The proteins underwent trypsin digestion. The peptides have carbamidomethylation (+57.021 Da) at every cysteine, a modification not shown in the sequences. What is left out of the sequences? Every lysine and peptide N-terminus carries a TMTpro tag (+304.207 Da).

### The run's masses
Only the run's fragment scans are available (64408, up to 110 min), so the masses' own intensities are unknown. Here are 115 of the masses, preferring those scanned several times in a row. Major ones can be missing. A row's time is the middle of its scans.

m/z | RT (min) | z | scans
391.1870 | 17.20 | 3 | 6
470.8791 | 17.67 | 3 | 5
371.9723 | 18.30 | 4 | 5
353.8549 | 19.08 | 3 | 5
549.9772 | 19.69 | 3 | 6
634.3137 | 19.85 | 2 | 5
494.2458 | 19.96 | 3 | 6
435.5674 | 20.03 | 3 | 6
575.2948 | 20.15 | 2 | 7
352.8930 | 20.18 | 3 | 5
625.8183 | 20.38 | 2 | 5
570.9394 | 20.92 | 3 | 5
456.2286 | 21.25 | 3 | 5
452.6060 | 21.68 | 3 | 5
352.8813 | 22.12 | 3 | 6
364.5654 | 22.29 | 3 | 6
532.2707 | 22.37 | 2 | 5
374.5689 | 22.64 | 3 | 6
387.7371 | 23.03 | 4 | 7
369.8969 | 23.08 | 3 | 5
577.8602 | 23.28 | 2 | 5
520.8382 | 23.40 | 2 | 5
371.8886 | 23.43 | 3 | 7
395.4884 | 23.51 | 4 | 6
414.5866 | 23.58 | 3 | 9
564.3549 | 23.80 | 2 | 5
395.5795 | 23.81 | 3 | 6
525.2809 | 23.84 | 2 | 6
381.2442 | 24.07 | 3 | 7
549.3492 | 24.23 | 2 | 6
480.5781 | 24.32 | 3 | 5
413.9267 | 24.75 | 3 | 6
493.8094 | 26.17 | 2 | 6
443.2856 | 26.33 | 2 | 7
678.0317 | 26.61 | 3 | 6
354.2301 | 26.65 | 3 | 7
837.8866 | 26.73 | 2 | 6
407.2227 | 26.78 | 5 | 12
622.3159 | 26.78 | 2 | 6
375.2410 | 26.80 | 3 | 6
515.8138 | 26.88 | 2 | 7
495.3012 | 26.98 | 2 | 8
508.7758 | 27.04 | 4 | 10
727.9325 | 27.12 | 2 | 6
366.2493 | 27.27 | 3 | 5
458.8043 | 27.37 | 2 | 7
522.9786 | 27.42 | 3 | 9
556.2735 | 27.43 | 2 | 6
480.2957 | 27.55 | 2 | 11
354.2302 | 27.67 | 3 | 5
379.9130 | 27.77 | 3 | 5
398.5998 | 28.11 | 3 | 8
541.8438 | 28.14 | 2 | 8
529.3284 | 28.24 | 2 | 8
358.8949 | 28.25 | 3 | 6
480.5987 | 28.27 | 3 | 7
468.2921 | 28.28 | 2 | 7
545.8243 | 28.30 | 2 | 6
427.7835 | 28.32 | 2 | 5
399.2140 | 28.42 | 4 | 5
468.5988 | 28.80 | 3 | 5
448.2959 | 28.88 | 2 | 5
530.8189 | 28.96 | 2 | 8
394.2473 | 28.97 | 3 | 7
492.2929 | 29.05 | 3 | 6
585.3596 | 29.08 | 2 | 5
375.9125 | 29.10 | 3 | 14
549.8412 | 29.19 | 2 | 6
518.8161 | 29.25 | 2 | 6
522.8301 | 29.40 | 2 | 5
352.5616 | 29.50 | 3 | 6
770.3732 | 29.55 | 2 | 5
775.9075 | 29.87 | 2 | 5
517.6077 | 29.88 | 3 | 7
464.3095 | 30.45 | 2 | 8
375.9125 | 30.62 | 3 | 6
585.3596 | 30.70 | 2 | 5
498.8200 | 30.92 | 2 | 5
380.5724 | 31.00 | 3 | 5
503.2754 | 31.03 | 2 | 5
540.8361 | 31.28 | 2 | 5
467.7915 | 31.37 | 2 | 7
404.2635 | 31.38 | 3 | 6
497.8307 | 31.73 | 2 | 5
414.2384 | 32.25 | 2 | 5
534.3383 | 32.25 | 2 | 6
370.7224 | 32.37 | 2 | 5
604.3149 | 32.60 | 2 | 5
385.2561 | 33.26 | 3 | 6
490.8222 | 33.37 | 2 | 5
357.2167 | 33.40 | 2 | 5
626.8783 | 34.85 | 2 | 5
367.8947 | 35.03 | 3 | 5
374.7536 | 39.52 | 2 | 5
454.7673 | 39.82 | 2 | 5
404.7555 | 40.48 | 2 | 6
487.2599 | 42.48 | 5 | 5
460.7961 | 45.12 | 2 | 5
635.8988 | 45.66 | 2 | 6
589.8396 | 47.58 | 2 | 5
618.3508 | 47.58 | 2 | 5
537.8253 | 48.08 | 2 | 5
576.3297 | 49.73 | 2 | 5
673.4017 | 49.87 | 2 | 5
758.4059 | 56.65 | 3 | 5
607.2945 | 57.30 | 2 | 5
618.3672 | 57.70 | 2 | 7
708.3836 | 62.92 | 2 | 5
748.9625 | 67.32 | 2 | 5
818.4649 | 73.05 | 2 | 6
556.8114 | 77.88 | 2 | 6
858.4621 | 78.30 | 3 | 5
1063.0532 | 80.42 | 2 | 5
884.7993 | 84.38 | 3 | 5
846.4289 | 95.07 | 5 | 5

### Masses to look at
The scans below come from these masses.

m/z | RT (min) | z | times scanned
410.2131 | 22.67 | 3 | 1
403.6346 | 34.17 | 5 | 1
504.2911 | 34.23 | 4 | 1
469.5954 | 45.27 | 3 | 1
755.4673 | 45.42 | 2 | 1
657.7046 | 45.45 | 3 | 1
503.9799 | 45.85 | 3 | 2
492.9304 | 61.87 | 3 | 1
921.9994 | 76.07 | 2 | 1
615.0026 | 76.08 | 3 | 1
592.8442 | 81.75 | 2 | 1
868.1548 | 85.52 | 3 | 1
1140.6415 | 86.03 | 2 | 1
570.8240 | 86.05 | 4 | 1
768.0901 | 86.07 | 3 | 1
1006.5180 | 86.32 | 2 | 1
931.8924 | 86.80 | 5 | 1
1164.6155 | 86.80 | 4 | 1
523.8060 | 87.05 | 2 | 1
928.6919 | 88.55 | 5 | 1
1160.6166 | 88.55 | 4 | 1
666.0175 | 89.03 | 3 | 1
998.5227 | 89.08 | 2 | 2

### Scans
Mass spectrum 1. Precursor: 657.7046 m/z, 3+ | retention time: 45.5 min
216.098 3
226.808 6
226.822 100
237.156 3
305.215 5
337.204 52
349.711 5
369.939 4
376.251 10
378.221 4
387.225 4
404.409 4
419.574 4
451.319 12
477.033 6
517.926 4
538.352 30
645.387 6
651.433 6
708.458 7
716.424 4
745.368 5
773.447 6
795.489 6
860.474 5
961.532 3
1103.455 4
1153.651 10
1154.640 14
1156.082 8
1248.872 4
Best match: APATAGSTNTSGISK
Match confidence: near certain
Alternative assignments: -
Ions assigned: y2 (538.35); y1 (451.32); b1 (376.25); y4 (708.46); b6 (773.45); y5 (795.49); b4 (645.39); y3 (651.43); whole tag (305.22); b7 (860.47); b5 (716.42); b8 (961.53); int. AGS (216.10)

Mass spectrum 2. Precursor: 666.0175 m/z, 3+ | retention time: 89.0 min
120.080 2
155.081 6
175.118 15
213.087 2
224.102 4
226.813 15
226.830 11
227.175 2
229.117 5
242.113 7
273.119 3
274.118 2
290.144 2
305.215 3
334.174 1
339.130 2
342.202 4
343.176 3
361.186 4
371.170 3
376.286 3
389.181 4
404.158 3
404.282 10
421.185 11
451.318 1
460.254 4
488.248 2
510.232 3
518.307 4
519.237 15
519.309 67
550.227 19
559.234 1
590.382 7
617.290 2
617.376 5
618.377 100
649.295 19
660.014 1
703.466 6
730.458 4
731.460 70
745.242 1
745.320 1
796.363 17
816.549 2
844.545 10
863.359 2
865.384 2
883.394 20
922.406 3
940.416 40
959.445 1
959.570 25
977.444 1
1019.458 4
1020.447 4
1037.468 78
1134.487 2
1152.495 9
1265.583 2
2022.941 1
Best match: VDVLLDPGSFVEMDR
Match confidence: near certain
Alternative assignments: -
Ions assigned: b3 (618.38); y9 (1037.47); b4 (731.46); b2 (519.31); y8 (940.42); b6 (959.57); y7 (883.39); y5 (649.30); y4 (550.23); y6 (796.36); y1 (175.12); y9^2 (519.24); y3 (421.19); b1 (404.28); b5 (844.55); y10 (1152.50); int. PGS (242.11); a3 (590.38); int. PG (155.08); a4 (703.47); int. LD (229.12); int. PGS-H2O (224.10); int. PGSF (389.18); y9-H2O (1019.46); int. LLD (342.20); y9-NH3 (1020.45); a1 (376.29); y3-NH3 (404.16); y9-H2O^2 (510.23); y8-H2O (922.41); whole tag (305.22); y2-NH3 (273.12); F immonium (120.08); int. DP (213.09); int. PGSFV (488.25); y11 (1265.58); int. PGSFVE (617.29); int. LL (227.18); a5 (816.55); y2 (290.14); y10-H2O (1134.49); y7-H2O (865.38); p-H2O^3 (660.01); int. SFV (334.17)

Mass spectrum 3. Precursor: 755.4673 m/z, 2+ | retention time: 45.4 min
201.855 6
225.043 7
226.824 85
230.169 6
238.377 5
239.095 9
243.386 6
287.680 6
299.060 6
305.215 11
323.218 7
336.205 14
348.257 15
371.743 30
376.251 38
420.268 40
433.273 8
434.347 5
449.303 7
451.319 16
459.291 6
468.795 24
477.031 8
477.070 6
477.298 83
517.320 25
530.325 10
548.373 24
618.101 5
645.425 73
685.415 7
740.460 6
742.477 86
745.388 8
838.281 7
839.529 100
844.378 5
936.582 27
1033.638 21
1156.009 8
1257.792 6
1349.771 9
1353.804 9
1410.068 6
Best match: ATPPPPPPK
Match confidence: near certain
Alternative assignments: -
Ions assigned: y5 (839.53); y4 (742.48); b2 (477.30); y3 (645.43); y5^2 (420.27); b1 (376.25); y4^2 (371.74); y6 (936.58); y7^2 (517.32); y2 (548.37); y6^2 (468.80); y7 (1033.64); y1 (451.32); a1 (348.26); whole tag (305.22); a2 (449.30); b2-H2O (459.29)

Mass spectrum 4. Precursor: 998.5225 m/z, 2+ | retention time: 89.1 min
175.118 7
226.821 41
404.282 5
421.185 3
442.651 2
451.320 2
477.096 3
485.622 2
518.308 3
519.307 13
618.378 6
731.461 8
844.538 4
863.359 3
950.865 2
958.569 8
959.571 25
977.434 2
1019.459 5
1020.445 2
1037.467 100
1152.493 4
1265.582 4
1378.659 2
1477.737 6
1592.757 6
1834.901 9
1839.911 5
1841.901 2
Same neutral mass as scan 2, in a different charge state and at about the same time. Shared peaks include scan 2's b4, b5, b6, y1, y3, y9, y10 and y11.
Best match: VDVLLDPGSFVEMDR
Match confidence: near certain
Alternative assignments: -
Ions assigned: y9 (1037.47); b6 (959.57); b2 (519.31); b4 (731.46); y1 (175.12); b3 (618.38); y13 (1477.74); y14 (1592.76); b1 (404.28); y9-H2O (1019.46); b5 (844.54); y10 (1152.49); y11 (1265.58); y3 (421.19); y12 (1378.66); y9-NH3 (1020.45)

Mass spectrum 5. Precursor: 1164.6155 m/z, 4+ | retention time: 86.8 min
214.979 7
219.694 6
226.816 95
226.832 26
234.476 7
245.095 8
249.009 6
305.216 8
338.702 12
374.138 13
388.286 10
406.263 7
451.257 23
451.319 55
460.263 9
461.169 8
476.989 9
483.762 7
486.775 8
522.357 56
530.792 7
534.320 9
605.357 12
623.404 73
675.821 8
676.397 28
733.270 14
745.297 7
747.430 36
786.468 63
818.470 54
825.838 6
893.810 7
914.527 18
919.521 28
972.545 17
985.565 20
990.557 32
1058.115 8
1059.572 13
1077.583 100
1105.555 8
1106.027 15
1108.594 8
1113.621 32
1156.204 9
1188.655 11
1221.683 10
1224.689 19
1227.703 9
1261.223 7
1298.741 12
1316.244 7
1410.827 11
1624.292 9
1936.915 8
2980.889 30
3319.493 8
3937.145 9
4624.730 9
Best match: TQAAAATASPM[Oxidation]ETEESLQAAFDKDGVLALGAAQYTAK
Match confidence: near certain
Alternative assignments: -
Ions assigned: b9 (1077.58); y3 (623.40); y4 (786.47); y2 (522.36); y1 (451.32); b6 (818.47); b5 (747.43); b8 (990.56); y8 (1113.62); b7 (919.52); b4 (676.40); y6 (985.57); y5 (914.53); b8-H2O (972.55); int. PM[Oxidation]ETEE (733.27); b9-H2O (1059.57); int. PM[Oxidation]E (374.14); b3 (605.36); y11 (1410.83); b2 (534.32); int. SPM[Oxidation]E (461.17); whole tag (305.22); int. PM[Oxidation] (245.10); b1 (406.26)

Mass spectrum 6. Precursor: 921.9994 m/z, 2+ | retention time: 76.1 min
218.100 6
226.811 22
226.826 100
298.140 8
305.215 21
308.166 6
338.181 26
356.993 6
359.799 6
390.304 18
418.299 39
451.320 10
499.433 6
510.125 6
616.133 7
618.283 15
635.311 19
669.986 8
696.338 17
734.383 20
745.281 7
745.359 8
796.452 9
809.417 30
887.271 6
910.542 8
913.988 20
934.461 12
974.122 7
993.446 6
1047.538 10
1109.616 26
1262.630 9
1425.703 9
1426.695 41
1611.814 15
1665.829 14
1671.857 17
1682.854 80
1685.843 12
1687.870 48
Best match: IYNTLAEVPAEYR
Match confidence: near certain
Alternative assignments: -
Ions assigned: b1 (418.30); y2 (338.18); b7 (1109.62); whole tag (305.22); y6 (734.38); y5 (635.31); a1 (390.30); y5-NH3 (618.28); y8 (934.46); y9 (1047.54); b4 (796.45); y11 (1262.63); y12 (1425.70); int. PAE (298.14)

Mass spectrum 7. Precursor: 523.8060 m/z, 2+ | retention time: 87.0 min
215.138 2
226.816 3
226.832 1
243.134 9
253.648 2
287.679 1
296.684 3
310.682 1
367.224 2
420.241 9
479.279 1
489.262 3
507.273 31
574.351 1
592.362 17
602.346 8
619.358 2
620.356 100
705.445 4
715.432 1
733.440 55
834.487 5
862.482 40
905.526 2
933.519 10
Best match: EVVAEVP
Match confidence: long shot
Alternative assignments: -
Ions assigned: y2 (215.14)

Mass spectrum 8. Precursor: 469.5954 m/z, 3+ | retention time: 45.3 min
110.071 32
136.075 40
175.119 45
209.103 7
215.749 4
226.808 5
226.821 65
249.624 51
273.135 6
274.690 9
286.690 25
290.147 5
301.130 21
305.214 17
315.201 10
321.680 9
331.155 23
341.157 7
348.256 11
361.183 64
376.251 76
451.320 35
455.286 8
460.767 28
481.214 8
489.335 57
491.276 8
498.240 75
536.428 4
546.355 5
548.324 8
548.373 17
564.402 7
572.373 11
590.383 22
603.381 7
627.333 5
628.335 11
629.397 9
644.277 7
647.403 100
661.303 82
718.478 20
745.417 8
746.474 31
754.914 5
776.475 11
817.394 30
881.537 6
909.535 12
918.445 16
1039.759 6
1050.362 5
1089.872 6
Best match: ALTGVYHADR
Match confidence: near certain
Alternative assignments: -
Ions assigned: b4 (647.40); y5 (661.30); b1 (376.25); y4 (498.24); y3 (361.18); b2 (489.34); y4^2 (249.62); y1 (175.12); Y immonium (136.08); H immonium (110.07); b5 (746.47); y7 (817.39); y5^2 (331.16); b3 (590.38); int. YH (301.13); a5 (718.48); whole tag (305.21); y8 (918.45); b6 (909.54); b3-H2O (572.37); a1 (348.26); b4-H2O (629.40); y4-NH3 (481.21); int. HA (209.10); y5-NH3 (644.28); a6 (881.54); y7^3 (273.14); y2 (290.15)

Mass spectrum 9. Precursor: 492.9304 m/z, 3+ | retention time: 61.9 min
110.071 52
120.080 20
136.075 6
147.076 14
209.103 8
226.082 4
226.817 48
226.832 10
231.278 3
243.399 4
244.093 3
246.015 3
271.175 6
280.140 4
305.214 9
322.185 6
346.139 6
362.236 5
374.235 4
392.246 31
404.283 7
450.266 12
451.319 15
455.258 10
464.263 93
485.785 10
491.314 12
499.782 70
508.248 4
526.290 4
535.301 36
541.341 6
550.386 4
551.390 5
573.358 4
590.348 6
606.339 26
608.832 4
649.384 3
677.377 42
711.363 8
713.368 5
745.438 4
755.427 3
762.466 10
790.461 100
Best match: SVDALHAAFNQ
Match confidence: near certain
Alternative assignments: -
Ions assigned: b5 (790.46); b6^2 (464.26); b7^2 (499.78); H immonium (110.07); b4 (677.38); b8^2 (535.30); b1 (392.25); b3 (606.34); F immonium (120.08); y1 (147.08); b2 (491.31); b6-H2O^2 (455.26); a5 (762.47); whole tag (305.21); int. HA (209.10); int. ALH (322.19); int. HAA (280.14); b9^2 (608.83); b8-H2O^2 (526.29); y2-NH3 (244.09); a4 (649.38)

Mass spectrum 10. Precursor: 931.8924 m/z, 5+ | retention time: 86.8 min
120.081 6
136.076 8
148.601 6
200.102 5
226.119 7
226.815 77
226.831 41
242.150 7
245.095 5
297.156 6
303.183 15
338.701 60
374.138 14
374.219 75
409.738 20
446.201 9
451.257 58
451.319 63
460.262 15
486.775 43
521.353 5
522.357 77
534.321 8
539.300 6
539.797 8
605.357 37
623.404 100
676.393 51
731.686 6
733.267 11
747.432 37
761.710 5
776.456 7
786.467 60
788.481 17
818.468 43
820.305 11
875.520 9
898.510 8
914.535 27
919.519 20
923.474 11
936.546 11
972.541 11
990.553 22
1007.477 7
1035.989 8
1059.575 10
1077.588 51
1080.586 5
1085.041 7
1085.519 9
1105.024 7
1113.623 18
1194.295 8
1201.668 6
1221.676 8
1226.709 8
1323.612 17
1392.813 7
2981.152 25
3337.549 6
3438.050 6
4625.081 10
The same neutral mass as scan 5, at another charge and at about the same time. Shared peaks include that scan's b8, b9, y1, y2, y3, y4, y5 and y8.
Best match: TQAAAATASPM[Oxidation]ETEESLQAAFDKDGVLALGAAQYTAK
Match confidence: very likely
Alternative assignments: -
Ions assigned: y3 (623.40); y2 (522.36); y1 (451.32); y4 (786.47); b9 (1077.59); b4 (676.39); b6 (818.47); b5 (747.43); b3 (605.36); y5 (914.54); b8 (990.55); b7 (919.52); y8 (1113.62); int. PM[Oxidation]E (374.14); b8-H2O (972.54); int. PM[Oxidation]ETEE (733.27); b9-H2O (1059.58); Y immonium (136.08); y9 (1226.71); b2 (534.32); int. LQ (242.15); y11-H2O (1392.81); F immonium (120.08); int. QA (200.10); int. PM[Oxidation] (245.10)

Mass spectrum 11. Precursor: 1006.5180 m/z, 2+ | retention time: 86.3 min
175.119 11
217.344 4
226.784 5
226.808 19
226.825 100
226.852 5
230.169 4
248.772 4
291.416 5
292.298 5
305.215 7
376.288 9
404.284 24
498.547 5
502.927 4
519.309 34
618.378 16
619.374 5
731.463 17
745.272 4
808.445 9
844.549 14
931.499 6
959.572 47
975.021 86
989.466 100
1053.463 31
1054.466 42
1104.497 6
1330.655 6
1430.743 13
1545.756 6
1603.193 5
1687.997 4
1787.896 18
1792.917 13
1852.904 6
Relative to scan 2, the neutral mass is about 15.99 Da heavier. The peaks in common include that scan's b1, b2, b3, b4, b5, b6 and y1. Shifted by that mass: scan 2's y9 to 1053.46.
Best match: VDVLLDPGSFVEM[Oxidation]DR
Match confidence: near certain
Alternative assignments: -
Ions assigned: y9-CH4SO (989.47); b6 (959.57); b2 (519.31); y9 (1053.46); b1 (404.28); b4 (731.46); b3 (618.38); b5 (844.55); y1 (175.12); a1 (376.29); whole tag (305.22); y12-CH4SO (1330.66); y10-CH4SO (1104.50)

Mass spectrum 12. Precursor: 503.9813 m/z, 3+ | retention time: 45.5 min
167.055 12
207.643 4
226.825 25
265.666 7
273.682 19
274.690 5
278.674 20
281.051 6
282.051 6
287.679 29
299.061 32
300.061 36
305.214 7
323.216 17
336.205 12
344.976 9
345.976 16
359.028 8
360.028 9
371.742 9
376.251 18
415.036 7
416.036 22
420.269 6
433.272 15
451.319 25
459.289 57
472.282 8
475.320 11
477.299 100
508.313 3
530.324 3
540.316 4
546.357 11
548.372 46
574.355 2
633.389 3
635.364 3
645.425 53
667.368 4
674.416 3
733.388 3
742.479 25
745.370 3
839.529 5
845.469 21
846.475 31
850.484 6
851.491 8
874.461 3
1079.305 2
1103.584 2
The same neutral mass as scan 3, in a different charge state and at about the same time. Shared peaks include scan 3's b2, y1, y2, y3, y4, y4^2, y5 and y5^2.
Best match: ATPPPPPPK
Match confidence: near certain
Alternative assignments: -
Ions assigned: b2 (477.30); b2-H2O (459.29); y3 (645.43); y2 (548.37); y4 (742.48); y1 (451.32); b1 (376.25); y3^2 (323.22); a3 (546.36); y4^2 (371.74); whole tag (305.21); y5^2 (420.27); y5 (839.53); y2^2 (274.69); b3 (574.36)

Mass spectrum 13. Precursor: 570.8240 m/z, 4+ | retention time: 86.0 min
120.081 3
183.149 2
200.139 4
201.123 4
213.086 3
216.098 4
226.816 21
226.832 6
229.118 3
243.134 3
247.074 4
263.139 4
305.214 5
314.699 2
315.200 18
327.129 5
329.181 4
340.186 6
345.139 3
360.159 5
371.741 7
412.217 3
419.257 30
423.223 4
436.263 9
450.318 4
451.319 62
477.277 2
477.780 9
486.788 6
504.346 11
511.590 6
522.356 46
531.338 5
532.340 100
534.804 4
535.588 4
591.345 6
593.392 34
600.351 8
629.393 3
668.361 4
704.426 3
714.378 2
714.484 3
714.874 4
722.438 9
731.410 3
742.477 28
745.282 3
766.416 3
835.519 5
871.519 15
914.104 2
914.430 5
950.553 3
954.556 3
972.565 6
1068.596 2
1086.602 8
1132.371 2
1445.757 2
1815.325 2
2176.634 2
Best match: NLPIETNIMDLEAAK
Match confidence: near certain
Alternative assignments: -
Ions assigned: b2 (532.34); y1 (451.32); y2 (522.36); y3 (593.39); b1 (419.26); b4 (742.48); b5 (871.52); a2 (504.35); y4 (722.44); b7 (1086.60); int. PIE (340.19); b6 (972.57); whole tag (305.21); int. IMD (360.16); y5 (835.52); int. ETN-H2O (327.13); int. TNI (329.18); int. DL-CO (201.12); int. TN (216.10); int. MD (247.07); int. PIETNI (668.36); y4-H2O (704.43); int. ETN (345.14); a4 (714.48); int. IE (243.13); y6 (950.55); int. DL (229.12); b6-H2O (954.56); b3 (629.39); b10 (1445.76); b7-H2O (1068.60)

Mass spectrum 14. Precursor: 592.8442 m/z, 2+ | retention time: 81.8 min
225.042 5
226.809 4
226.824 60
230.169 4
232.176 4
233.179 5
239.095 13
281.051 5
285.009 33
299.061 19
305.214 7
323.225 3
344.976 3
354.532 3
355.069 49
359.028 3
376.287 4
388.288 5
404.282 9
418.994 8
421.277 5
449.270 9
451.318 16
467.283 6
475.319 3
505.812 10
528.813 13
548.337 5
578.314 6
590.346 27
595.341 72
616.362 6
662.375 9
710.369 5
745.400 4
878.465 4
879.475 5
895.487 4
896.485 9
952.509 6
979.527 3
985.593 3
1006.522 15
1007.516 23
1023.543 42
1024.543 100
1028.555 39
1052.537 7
Best match: none found

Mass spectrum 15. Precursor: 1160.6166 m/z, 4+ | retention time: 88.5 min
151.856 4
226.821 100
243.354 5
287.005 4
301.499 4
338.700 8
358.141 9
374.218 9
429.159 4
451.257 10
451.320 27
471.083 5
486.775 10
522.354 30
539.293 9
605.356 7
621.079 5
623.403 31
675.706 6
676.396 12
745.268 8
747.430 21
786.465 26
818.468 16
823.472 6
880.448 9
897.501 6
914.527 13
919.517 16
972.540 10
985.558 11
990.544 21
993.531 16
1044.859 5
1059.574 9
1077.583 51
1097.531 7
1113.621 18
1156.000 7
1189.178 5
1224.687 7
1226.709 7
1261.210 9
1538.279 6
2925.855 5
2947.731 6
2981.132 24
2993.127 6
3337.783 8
Compared with scan 10, this peptide measures about 15.99 Da lighter. The peaks in common include scan 10's b9, y1, y2, y3, y4, y5, y8 and y9.
Best match: TQAAAATASPMETEESLQAAFDKDGVLALGAAQYTAK
Match confidence: very likely
Alternative assignments: -
Ions assigned: b9 (1077.58); y3 (623.40); y2 (522.35); y1 (451.32); y4 (786.47); b5 (747.43); b8 (990.54); y8 (1113.62); b6 (818.47); b7 (919.52); y5 (914.53); b4 (676.40); y6 (985.56); b8-H2O (972.54); b9-H2O (1059.57); int. PME (358.14); b3 (605.36); y9 (1226.71); y5-NH3 (897.50)

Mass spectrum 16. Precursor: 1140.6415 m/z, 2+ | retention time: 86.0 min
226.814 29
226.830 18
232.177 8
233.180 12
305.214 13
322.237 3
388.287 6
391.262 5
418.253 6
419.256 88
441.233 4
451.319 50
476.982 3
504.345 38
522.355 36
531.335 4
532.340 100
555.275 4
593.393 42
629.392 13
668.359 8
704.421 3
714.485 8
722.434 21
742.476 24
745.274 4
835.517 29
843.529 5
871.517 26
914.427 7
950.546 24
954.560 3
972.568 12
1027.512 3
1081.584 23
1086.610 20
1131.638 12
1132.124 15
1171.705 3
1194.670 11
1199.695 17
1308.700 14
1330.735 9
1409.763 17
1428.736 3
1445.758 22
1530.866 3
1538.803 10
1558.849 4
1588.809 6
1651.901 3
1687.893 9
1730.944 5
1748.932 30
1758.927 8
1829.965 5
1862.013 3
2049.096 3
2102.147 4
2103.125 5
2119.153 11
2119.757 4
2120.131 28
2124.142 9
The same neutral mass as scan 13, at another charge and at about the same time. The peaks in common include that scan's b7, b10, y1, y2, y3, y4, y5 and y6.
Best match: NLPIETNIMDLEAAK
Match confidence: near certain
Alternative assignments: -
Ions assigned: b2 (532.34); b1 (419.26); y1 (451.32); y3 (593.39); a2 (504.35); y2 (522.36); y13 (1748.93); y5 (835.52); b5 (871.52); b4 (742.48); y6 (950.55); y7 (1081.58); b10 (1445.76); y4 (722.43); b7 (1086.61); b8 (1199.70); y10 (1409.76); p-NH3^2 (1132.12); y9 (1308.70); b3 (629.39); whole tag (305.21); p-H2O^2 (1131.64); b6 (972.57); y8 (1194.67); y11 (1538.80); b12 (1687.89); b9 (1330.74); a4 (714.49); b13 (1758.93); int. PIETNI (668.36); a1 (391.26); y13-H2O (1730.94); a5 (843.53); b14 (1829.97); b11 (1558.85); int. PIETN (555.28); int. PIET (441.23); y12 (1651.90); y14 (1862.01); b6-H2O (954.56); a8 (1171.71); y4-H2O (704.42); b10-NH3 (1428.74)

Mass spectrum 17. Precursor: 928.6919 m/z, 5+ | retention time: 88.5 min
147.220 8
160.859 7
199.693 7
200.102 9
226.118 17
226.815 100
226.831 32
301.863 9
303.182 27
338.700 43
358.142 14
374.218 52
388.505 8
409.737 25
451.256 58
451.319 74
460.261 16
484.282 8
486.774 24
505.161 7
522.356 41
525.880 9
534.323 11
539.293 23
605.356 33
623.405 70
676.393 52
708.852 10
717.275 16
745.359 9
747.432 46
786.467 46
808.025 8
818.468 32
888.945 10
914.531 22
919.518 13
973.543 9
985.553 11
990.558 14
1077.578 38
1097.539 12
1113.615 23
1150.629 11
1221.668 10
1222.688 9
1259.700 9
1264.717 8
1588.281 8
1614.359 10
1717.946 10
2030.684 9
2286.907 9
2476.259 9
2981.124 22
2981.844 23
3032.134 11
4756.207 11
The same neutral mass as scan 15, at another charge and at about the same time. Shared peaks include scan 15's b9, y1, y2, y3, y4, y5, y6 and y8.
Best match: TQAAAATASPMETEESLQAAFDKDGVLALGAAQYTAK
Match confidence: very likely
Alternative assignments: -
Ions assigned: y1 (451.32); y3 (623.41); b4 (676.39); b5 (747.43); y4 (786.47); y2 (522.36); b9 (1077.58); b3 (605.36); b6 (818.47); y8 (1113.62); y5 (914.53); int. PMETEE (717.28); int. PME (358.14); b8 (990.56); b7 (919.52); b2 (534.32); y6 (985.55); int. QA (200.10); y19^2 (1259.70); b8-NH3 (973.54); y6-H2O^2 (484.28)

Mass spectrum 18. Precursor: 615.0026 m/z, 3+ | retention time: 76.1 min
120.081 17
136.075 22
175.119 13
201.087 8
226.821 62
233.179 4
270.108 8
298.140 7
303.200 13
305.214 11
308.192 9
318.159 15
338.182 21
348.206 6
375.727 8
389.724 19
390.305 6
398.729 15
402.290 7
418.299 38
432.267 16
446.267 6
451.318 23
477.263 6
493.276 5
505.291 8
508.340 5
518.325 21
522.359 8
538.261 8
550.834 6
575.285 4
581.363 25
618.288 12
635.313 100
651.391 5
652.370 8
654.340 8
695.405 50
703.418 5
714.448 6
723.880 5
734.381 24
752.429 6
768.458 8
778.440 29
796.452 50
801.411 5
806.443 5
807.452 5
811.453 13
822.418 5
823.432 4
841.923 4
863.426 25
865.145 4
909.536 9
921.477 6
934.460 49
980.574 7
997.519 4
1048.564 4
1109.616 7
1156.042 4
The same neutral mass as scan 6, in a different charge state and at about the same time. Recurring here: scan 6's b1, b4, b7, y2, y5, y6 and y8.
Best match: IYNTLAEVPAEYR
Match confidence: near certain
Alternative assignments: -
Ions assigned: y5 (635.31); b3 (695.41); b4 (796.45); y8 (934.46); b1 (418.30); b4-H2O (778.44); y7 (863.43); b2 (581.36); y6 (734.38); Y immonium (136.08); y2 (338.18); y5^2 (318.16); y1 (175.12); y5-NH3 (618.29); whole tag (305.21); b5 (909.54); a4 (768.46); int. AE (201.09); y4 (538.26); int. PAE (298.14); b7 (1109.62); b6 (980.57); a1 (390.31)

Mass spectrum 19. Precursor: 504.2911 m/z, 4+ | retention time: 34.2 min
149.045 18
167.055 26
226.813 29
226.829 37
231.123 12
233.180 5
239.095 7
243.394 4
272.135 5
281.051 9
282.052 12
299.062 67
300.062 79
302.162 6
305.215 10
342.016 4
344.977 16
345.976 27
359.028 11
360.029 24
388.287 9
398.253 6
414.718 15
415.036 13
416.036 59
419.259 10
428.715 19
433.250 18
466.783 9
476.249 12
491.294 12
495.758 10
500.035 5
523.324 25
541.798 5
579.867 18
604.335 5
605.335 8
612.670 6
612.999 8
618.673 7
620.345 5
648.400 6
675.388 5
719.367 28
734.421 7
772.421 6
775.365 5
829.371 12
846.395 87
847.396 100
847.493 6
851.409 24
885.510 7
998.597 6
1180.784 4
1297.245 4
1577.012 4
Best match: NQGDHLLHSTRK
Match confidence: near certain
Alternative assignments: -
Ions assigned: b4 (719.37); y6^2 (523.32); b5^2 (428.72); y7^2 (579.87); b6-H2O^2 (476.25); whole tag (305.22); b1 (419.26); y5^2 (466.78); y10^2 (734.42); y8^2 (648.40); y4^2 (398.25); b3 (604.34); b7^2 (541.80); p-NH3^4 (500.04)

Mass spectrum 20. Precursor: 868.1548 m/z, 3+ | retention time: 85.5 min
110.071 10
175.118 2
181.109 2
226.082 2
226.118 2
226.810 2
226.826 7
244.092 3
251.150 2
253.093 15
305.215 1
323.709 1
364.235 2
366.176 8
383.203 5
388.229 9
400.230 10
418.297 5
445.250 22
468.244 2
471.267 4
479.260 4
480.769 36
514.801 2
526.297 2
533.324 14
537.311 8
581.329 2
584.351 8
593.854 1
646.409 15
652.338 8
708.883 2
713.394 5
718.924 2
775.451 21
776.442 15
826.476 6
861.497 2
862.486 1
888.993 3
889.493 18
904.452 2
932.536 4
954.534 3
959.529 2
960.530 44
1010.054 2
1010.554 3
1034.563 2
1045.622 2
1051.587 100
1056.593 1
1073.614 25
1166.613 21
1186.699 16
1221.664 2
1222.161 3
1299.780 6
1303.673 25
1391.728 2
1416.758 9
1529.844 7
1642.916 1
Best match: LDLENAILIHDPQLELAPQR
Match confidence: near certain
Alternative assignments: -
Ions assigned: y9 (1051.59); b6 (960.53); y11 (1303.67); b7 (1073.61); b4 (775.45); y10 (1166.61); b5 (889.49); b8 (1186.70); int. HD (253.09); b3 (646.41); b11^2 (776.44); b2 (533.32); H immonium (110.07); y3 (400.23); y12 (1416.76); y11^2 (652.34); y5 (584.35); int. IHD (366.18); y13 (1529.84); b9 (1299.78); y7 (826.48); y3-NH3 (383.20); y6 (713.39); b1 (418.30); y4 (471.27); int. LIHD (479.26); a6 (932.54); b15^2+i (1010.55); int. EN (244.09); y8 (954.53); b13^2 (888.99); y9-NH3 (1034.56); a7 (1045.62); int. PQ (226.12); int. PQLE (468.24); int. IH (251.15); y1 (175.12); int. EN-H2O (226.08); b10^2 (718.92); b15^2 (1010.05); y12^2 (708.88); a5 (861.50); int. LIH (364.24); y9^2 (526.30); int. PQLEL (581.33); b7-NH3 (1056.59); p-NH3^3 (862.49); whole tag (305.22); y14 (1642.92)

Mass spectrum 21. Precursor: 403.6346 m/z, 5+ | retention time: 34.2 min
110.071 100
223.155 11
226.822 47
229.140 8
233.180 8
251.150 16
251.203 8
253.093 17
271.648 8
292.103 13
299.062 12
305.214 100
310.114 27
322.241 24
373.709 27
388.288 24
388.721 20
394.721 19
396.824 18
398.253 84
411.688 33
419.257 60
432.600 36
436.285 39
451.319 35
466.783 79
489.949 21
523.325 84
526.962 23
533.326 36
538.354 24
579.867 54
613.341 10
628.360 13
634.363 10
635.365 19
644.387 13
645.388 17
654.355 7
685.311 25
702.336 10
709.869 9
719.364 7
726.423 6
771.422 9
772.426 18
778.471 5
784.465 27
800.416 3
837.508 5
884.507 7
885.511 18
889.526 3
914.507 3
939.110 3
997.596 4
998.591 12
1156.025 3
Same neutral mass as scan 19, at another charge and at about the same time. The peaks in common include scan 19's b1, b4, y4^2, y5^2, y6^2 and y7^2.
Best match: NQGDHLLHSTRK
Match confidence: near certain
Alternative assignments: -
Ions assigned: H immonium (110.07); whole tag (305.21); y6^2 (523.33); y4^2 (398.25); y5^2 (466.78); b1 (419.26); y7^2 (579.87); y8^3 (432.60); y1 (451.32); int. GDH (310.11); y10^3 (489.95); int. DH (253.09); int. HL (251.15); int. HL-CO (223.16); b4-NH3 (702.34); b4 (719.36); y4-NH3 (778.47)

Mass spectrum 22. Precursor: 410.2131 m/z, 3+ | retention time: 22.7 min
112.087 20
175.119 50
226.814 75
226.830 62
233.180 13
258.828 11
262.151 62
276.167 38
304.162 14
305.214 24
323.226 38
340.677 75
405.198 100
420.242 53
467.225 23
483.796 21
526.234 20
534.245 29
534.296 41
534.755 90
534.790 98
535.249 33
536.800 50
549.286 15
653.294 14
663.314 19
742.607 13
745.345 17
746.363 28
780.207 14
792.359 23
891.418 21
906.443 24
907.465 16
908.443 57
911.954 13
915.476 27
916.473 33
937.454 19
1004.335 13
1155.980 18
Best match: DEGRYER
Match confidence: very likely
Alternative assignments: -
Ions assigned: y6^2 (405.20); y5^2 (340.68); b5-NH3 (908.44); b1 (420.24); y1 (175.12); whole tag (305.21); y6-NH3 (792.36); y3 (467.23); R-NH3 immonium (112.09); b5-H2O (907.47); b2 (549.29); y2 (304.16)

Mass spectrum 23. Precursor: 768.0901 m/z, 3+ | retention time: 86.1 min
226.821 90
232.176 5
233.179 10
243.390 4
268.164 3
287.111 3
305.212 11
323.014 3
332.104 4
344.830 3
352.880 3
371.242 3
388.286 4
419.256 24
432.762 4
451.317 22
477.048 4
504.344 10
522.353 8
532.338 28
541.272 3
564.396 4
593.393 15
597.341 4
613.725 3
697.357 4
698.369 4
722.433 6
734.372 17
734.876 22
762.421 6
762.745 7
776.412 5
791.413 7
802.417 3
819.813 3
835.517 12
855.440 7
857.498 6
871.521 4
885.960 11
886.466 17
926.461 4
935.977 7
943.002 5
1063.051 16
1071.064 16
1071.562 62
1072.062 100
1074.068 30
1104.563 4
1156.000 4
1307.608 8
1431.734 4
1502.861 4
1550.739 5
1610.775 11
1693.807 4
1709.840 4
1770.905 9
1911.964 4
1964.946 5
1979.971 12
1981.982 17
Compared with scan 16, this peptide measures about 21.98 Da heavier. The peaks in common include that scan's b1, b2, b5, y1, y2, y3, y4 and y5. Moved by the same mass: that scan's b12 to 1709.84, y10 to 1431.73, y13 to 1770.91.
Best match: NLPIETNIMDLEAAK with a sodium ion in place of a proton (+21.982 Da) (unlocalised)
Match confidence: very likely
Alternative assignments: -
Ions assigned: b2 (532.34); b1 (419.26); y1 (451.32); y13^2+i (886.47); y3 (593.39); y5 (835.52); y13^2 (885.96); whole tag (305.21); a2 (504.34); y13 (1770.91); y2 (522.35); y4 (722.43); p-NH3^3 (762.42); b5 (871.52); b12 (1709.84); y10 (1431.73)

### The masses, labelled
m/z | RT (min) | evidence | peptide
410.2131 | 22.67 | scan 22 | DEGRYER
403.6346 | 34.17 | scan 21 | NQGDHLLHSTRK
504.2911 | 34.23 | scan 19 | NQGDHLLHSTRK
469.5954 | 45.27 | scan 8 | ALTGVYHADR
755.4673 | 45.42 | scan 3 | ATPPPPPPK
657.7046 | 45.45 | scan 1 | APATAGSTNTSGISK
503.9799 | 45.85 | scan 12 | ATPPPPPPK
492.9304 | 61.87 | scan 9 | SVDALHAAFNQ
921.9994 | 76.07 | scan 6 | IYNTLAEVPAEYR
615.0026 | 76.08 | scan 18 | IYNTLAEVPAEYR
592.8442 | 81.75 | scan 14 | unlabelled
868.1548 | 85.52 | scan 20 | LDLENAILIHDPQLELAPQR
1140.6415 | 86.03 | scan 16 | NLPIETNIMDLEAAK
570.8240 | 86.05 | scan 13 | NLPIETNIMDLEAAK
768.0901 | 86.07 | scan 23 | NLPIETNIMDLEAAK and a sodium ion in place of a proton (+21.982 Da), position not fixed by the fragments
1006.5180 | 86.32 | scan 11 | VDVLLDPGSFVEM[Oxidation]DR
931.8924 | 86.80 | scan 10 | TQAAAATASPM[Oxidation]ETEESLQAAFDKDGVLALGAAQYTAK
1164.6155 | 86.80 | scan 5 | TQAAAATASPM[Oxidation]ETEESLQAAFDKDGVLALGAAQYTAK
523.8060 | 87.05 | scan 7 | EVVAEVP (only a guess)
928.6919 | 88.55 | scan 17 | TQAAAATASPMETEESLQAAFDKDGVLALGAAQYTAK
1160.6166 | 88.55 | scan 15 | TQAAAATASPMETEESLQAAFDKDGVLALGAAQYTAK
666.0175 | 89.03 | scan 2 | VDVLLDPGSFVEMDR
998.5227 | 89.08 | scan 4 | VDVLLDPGSFVEMDR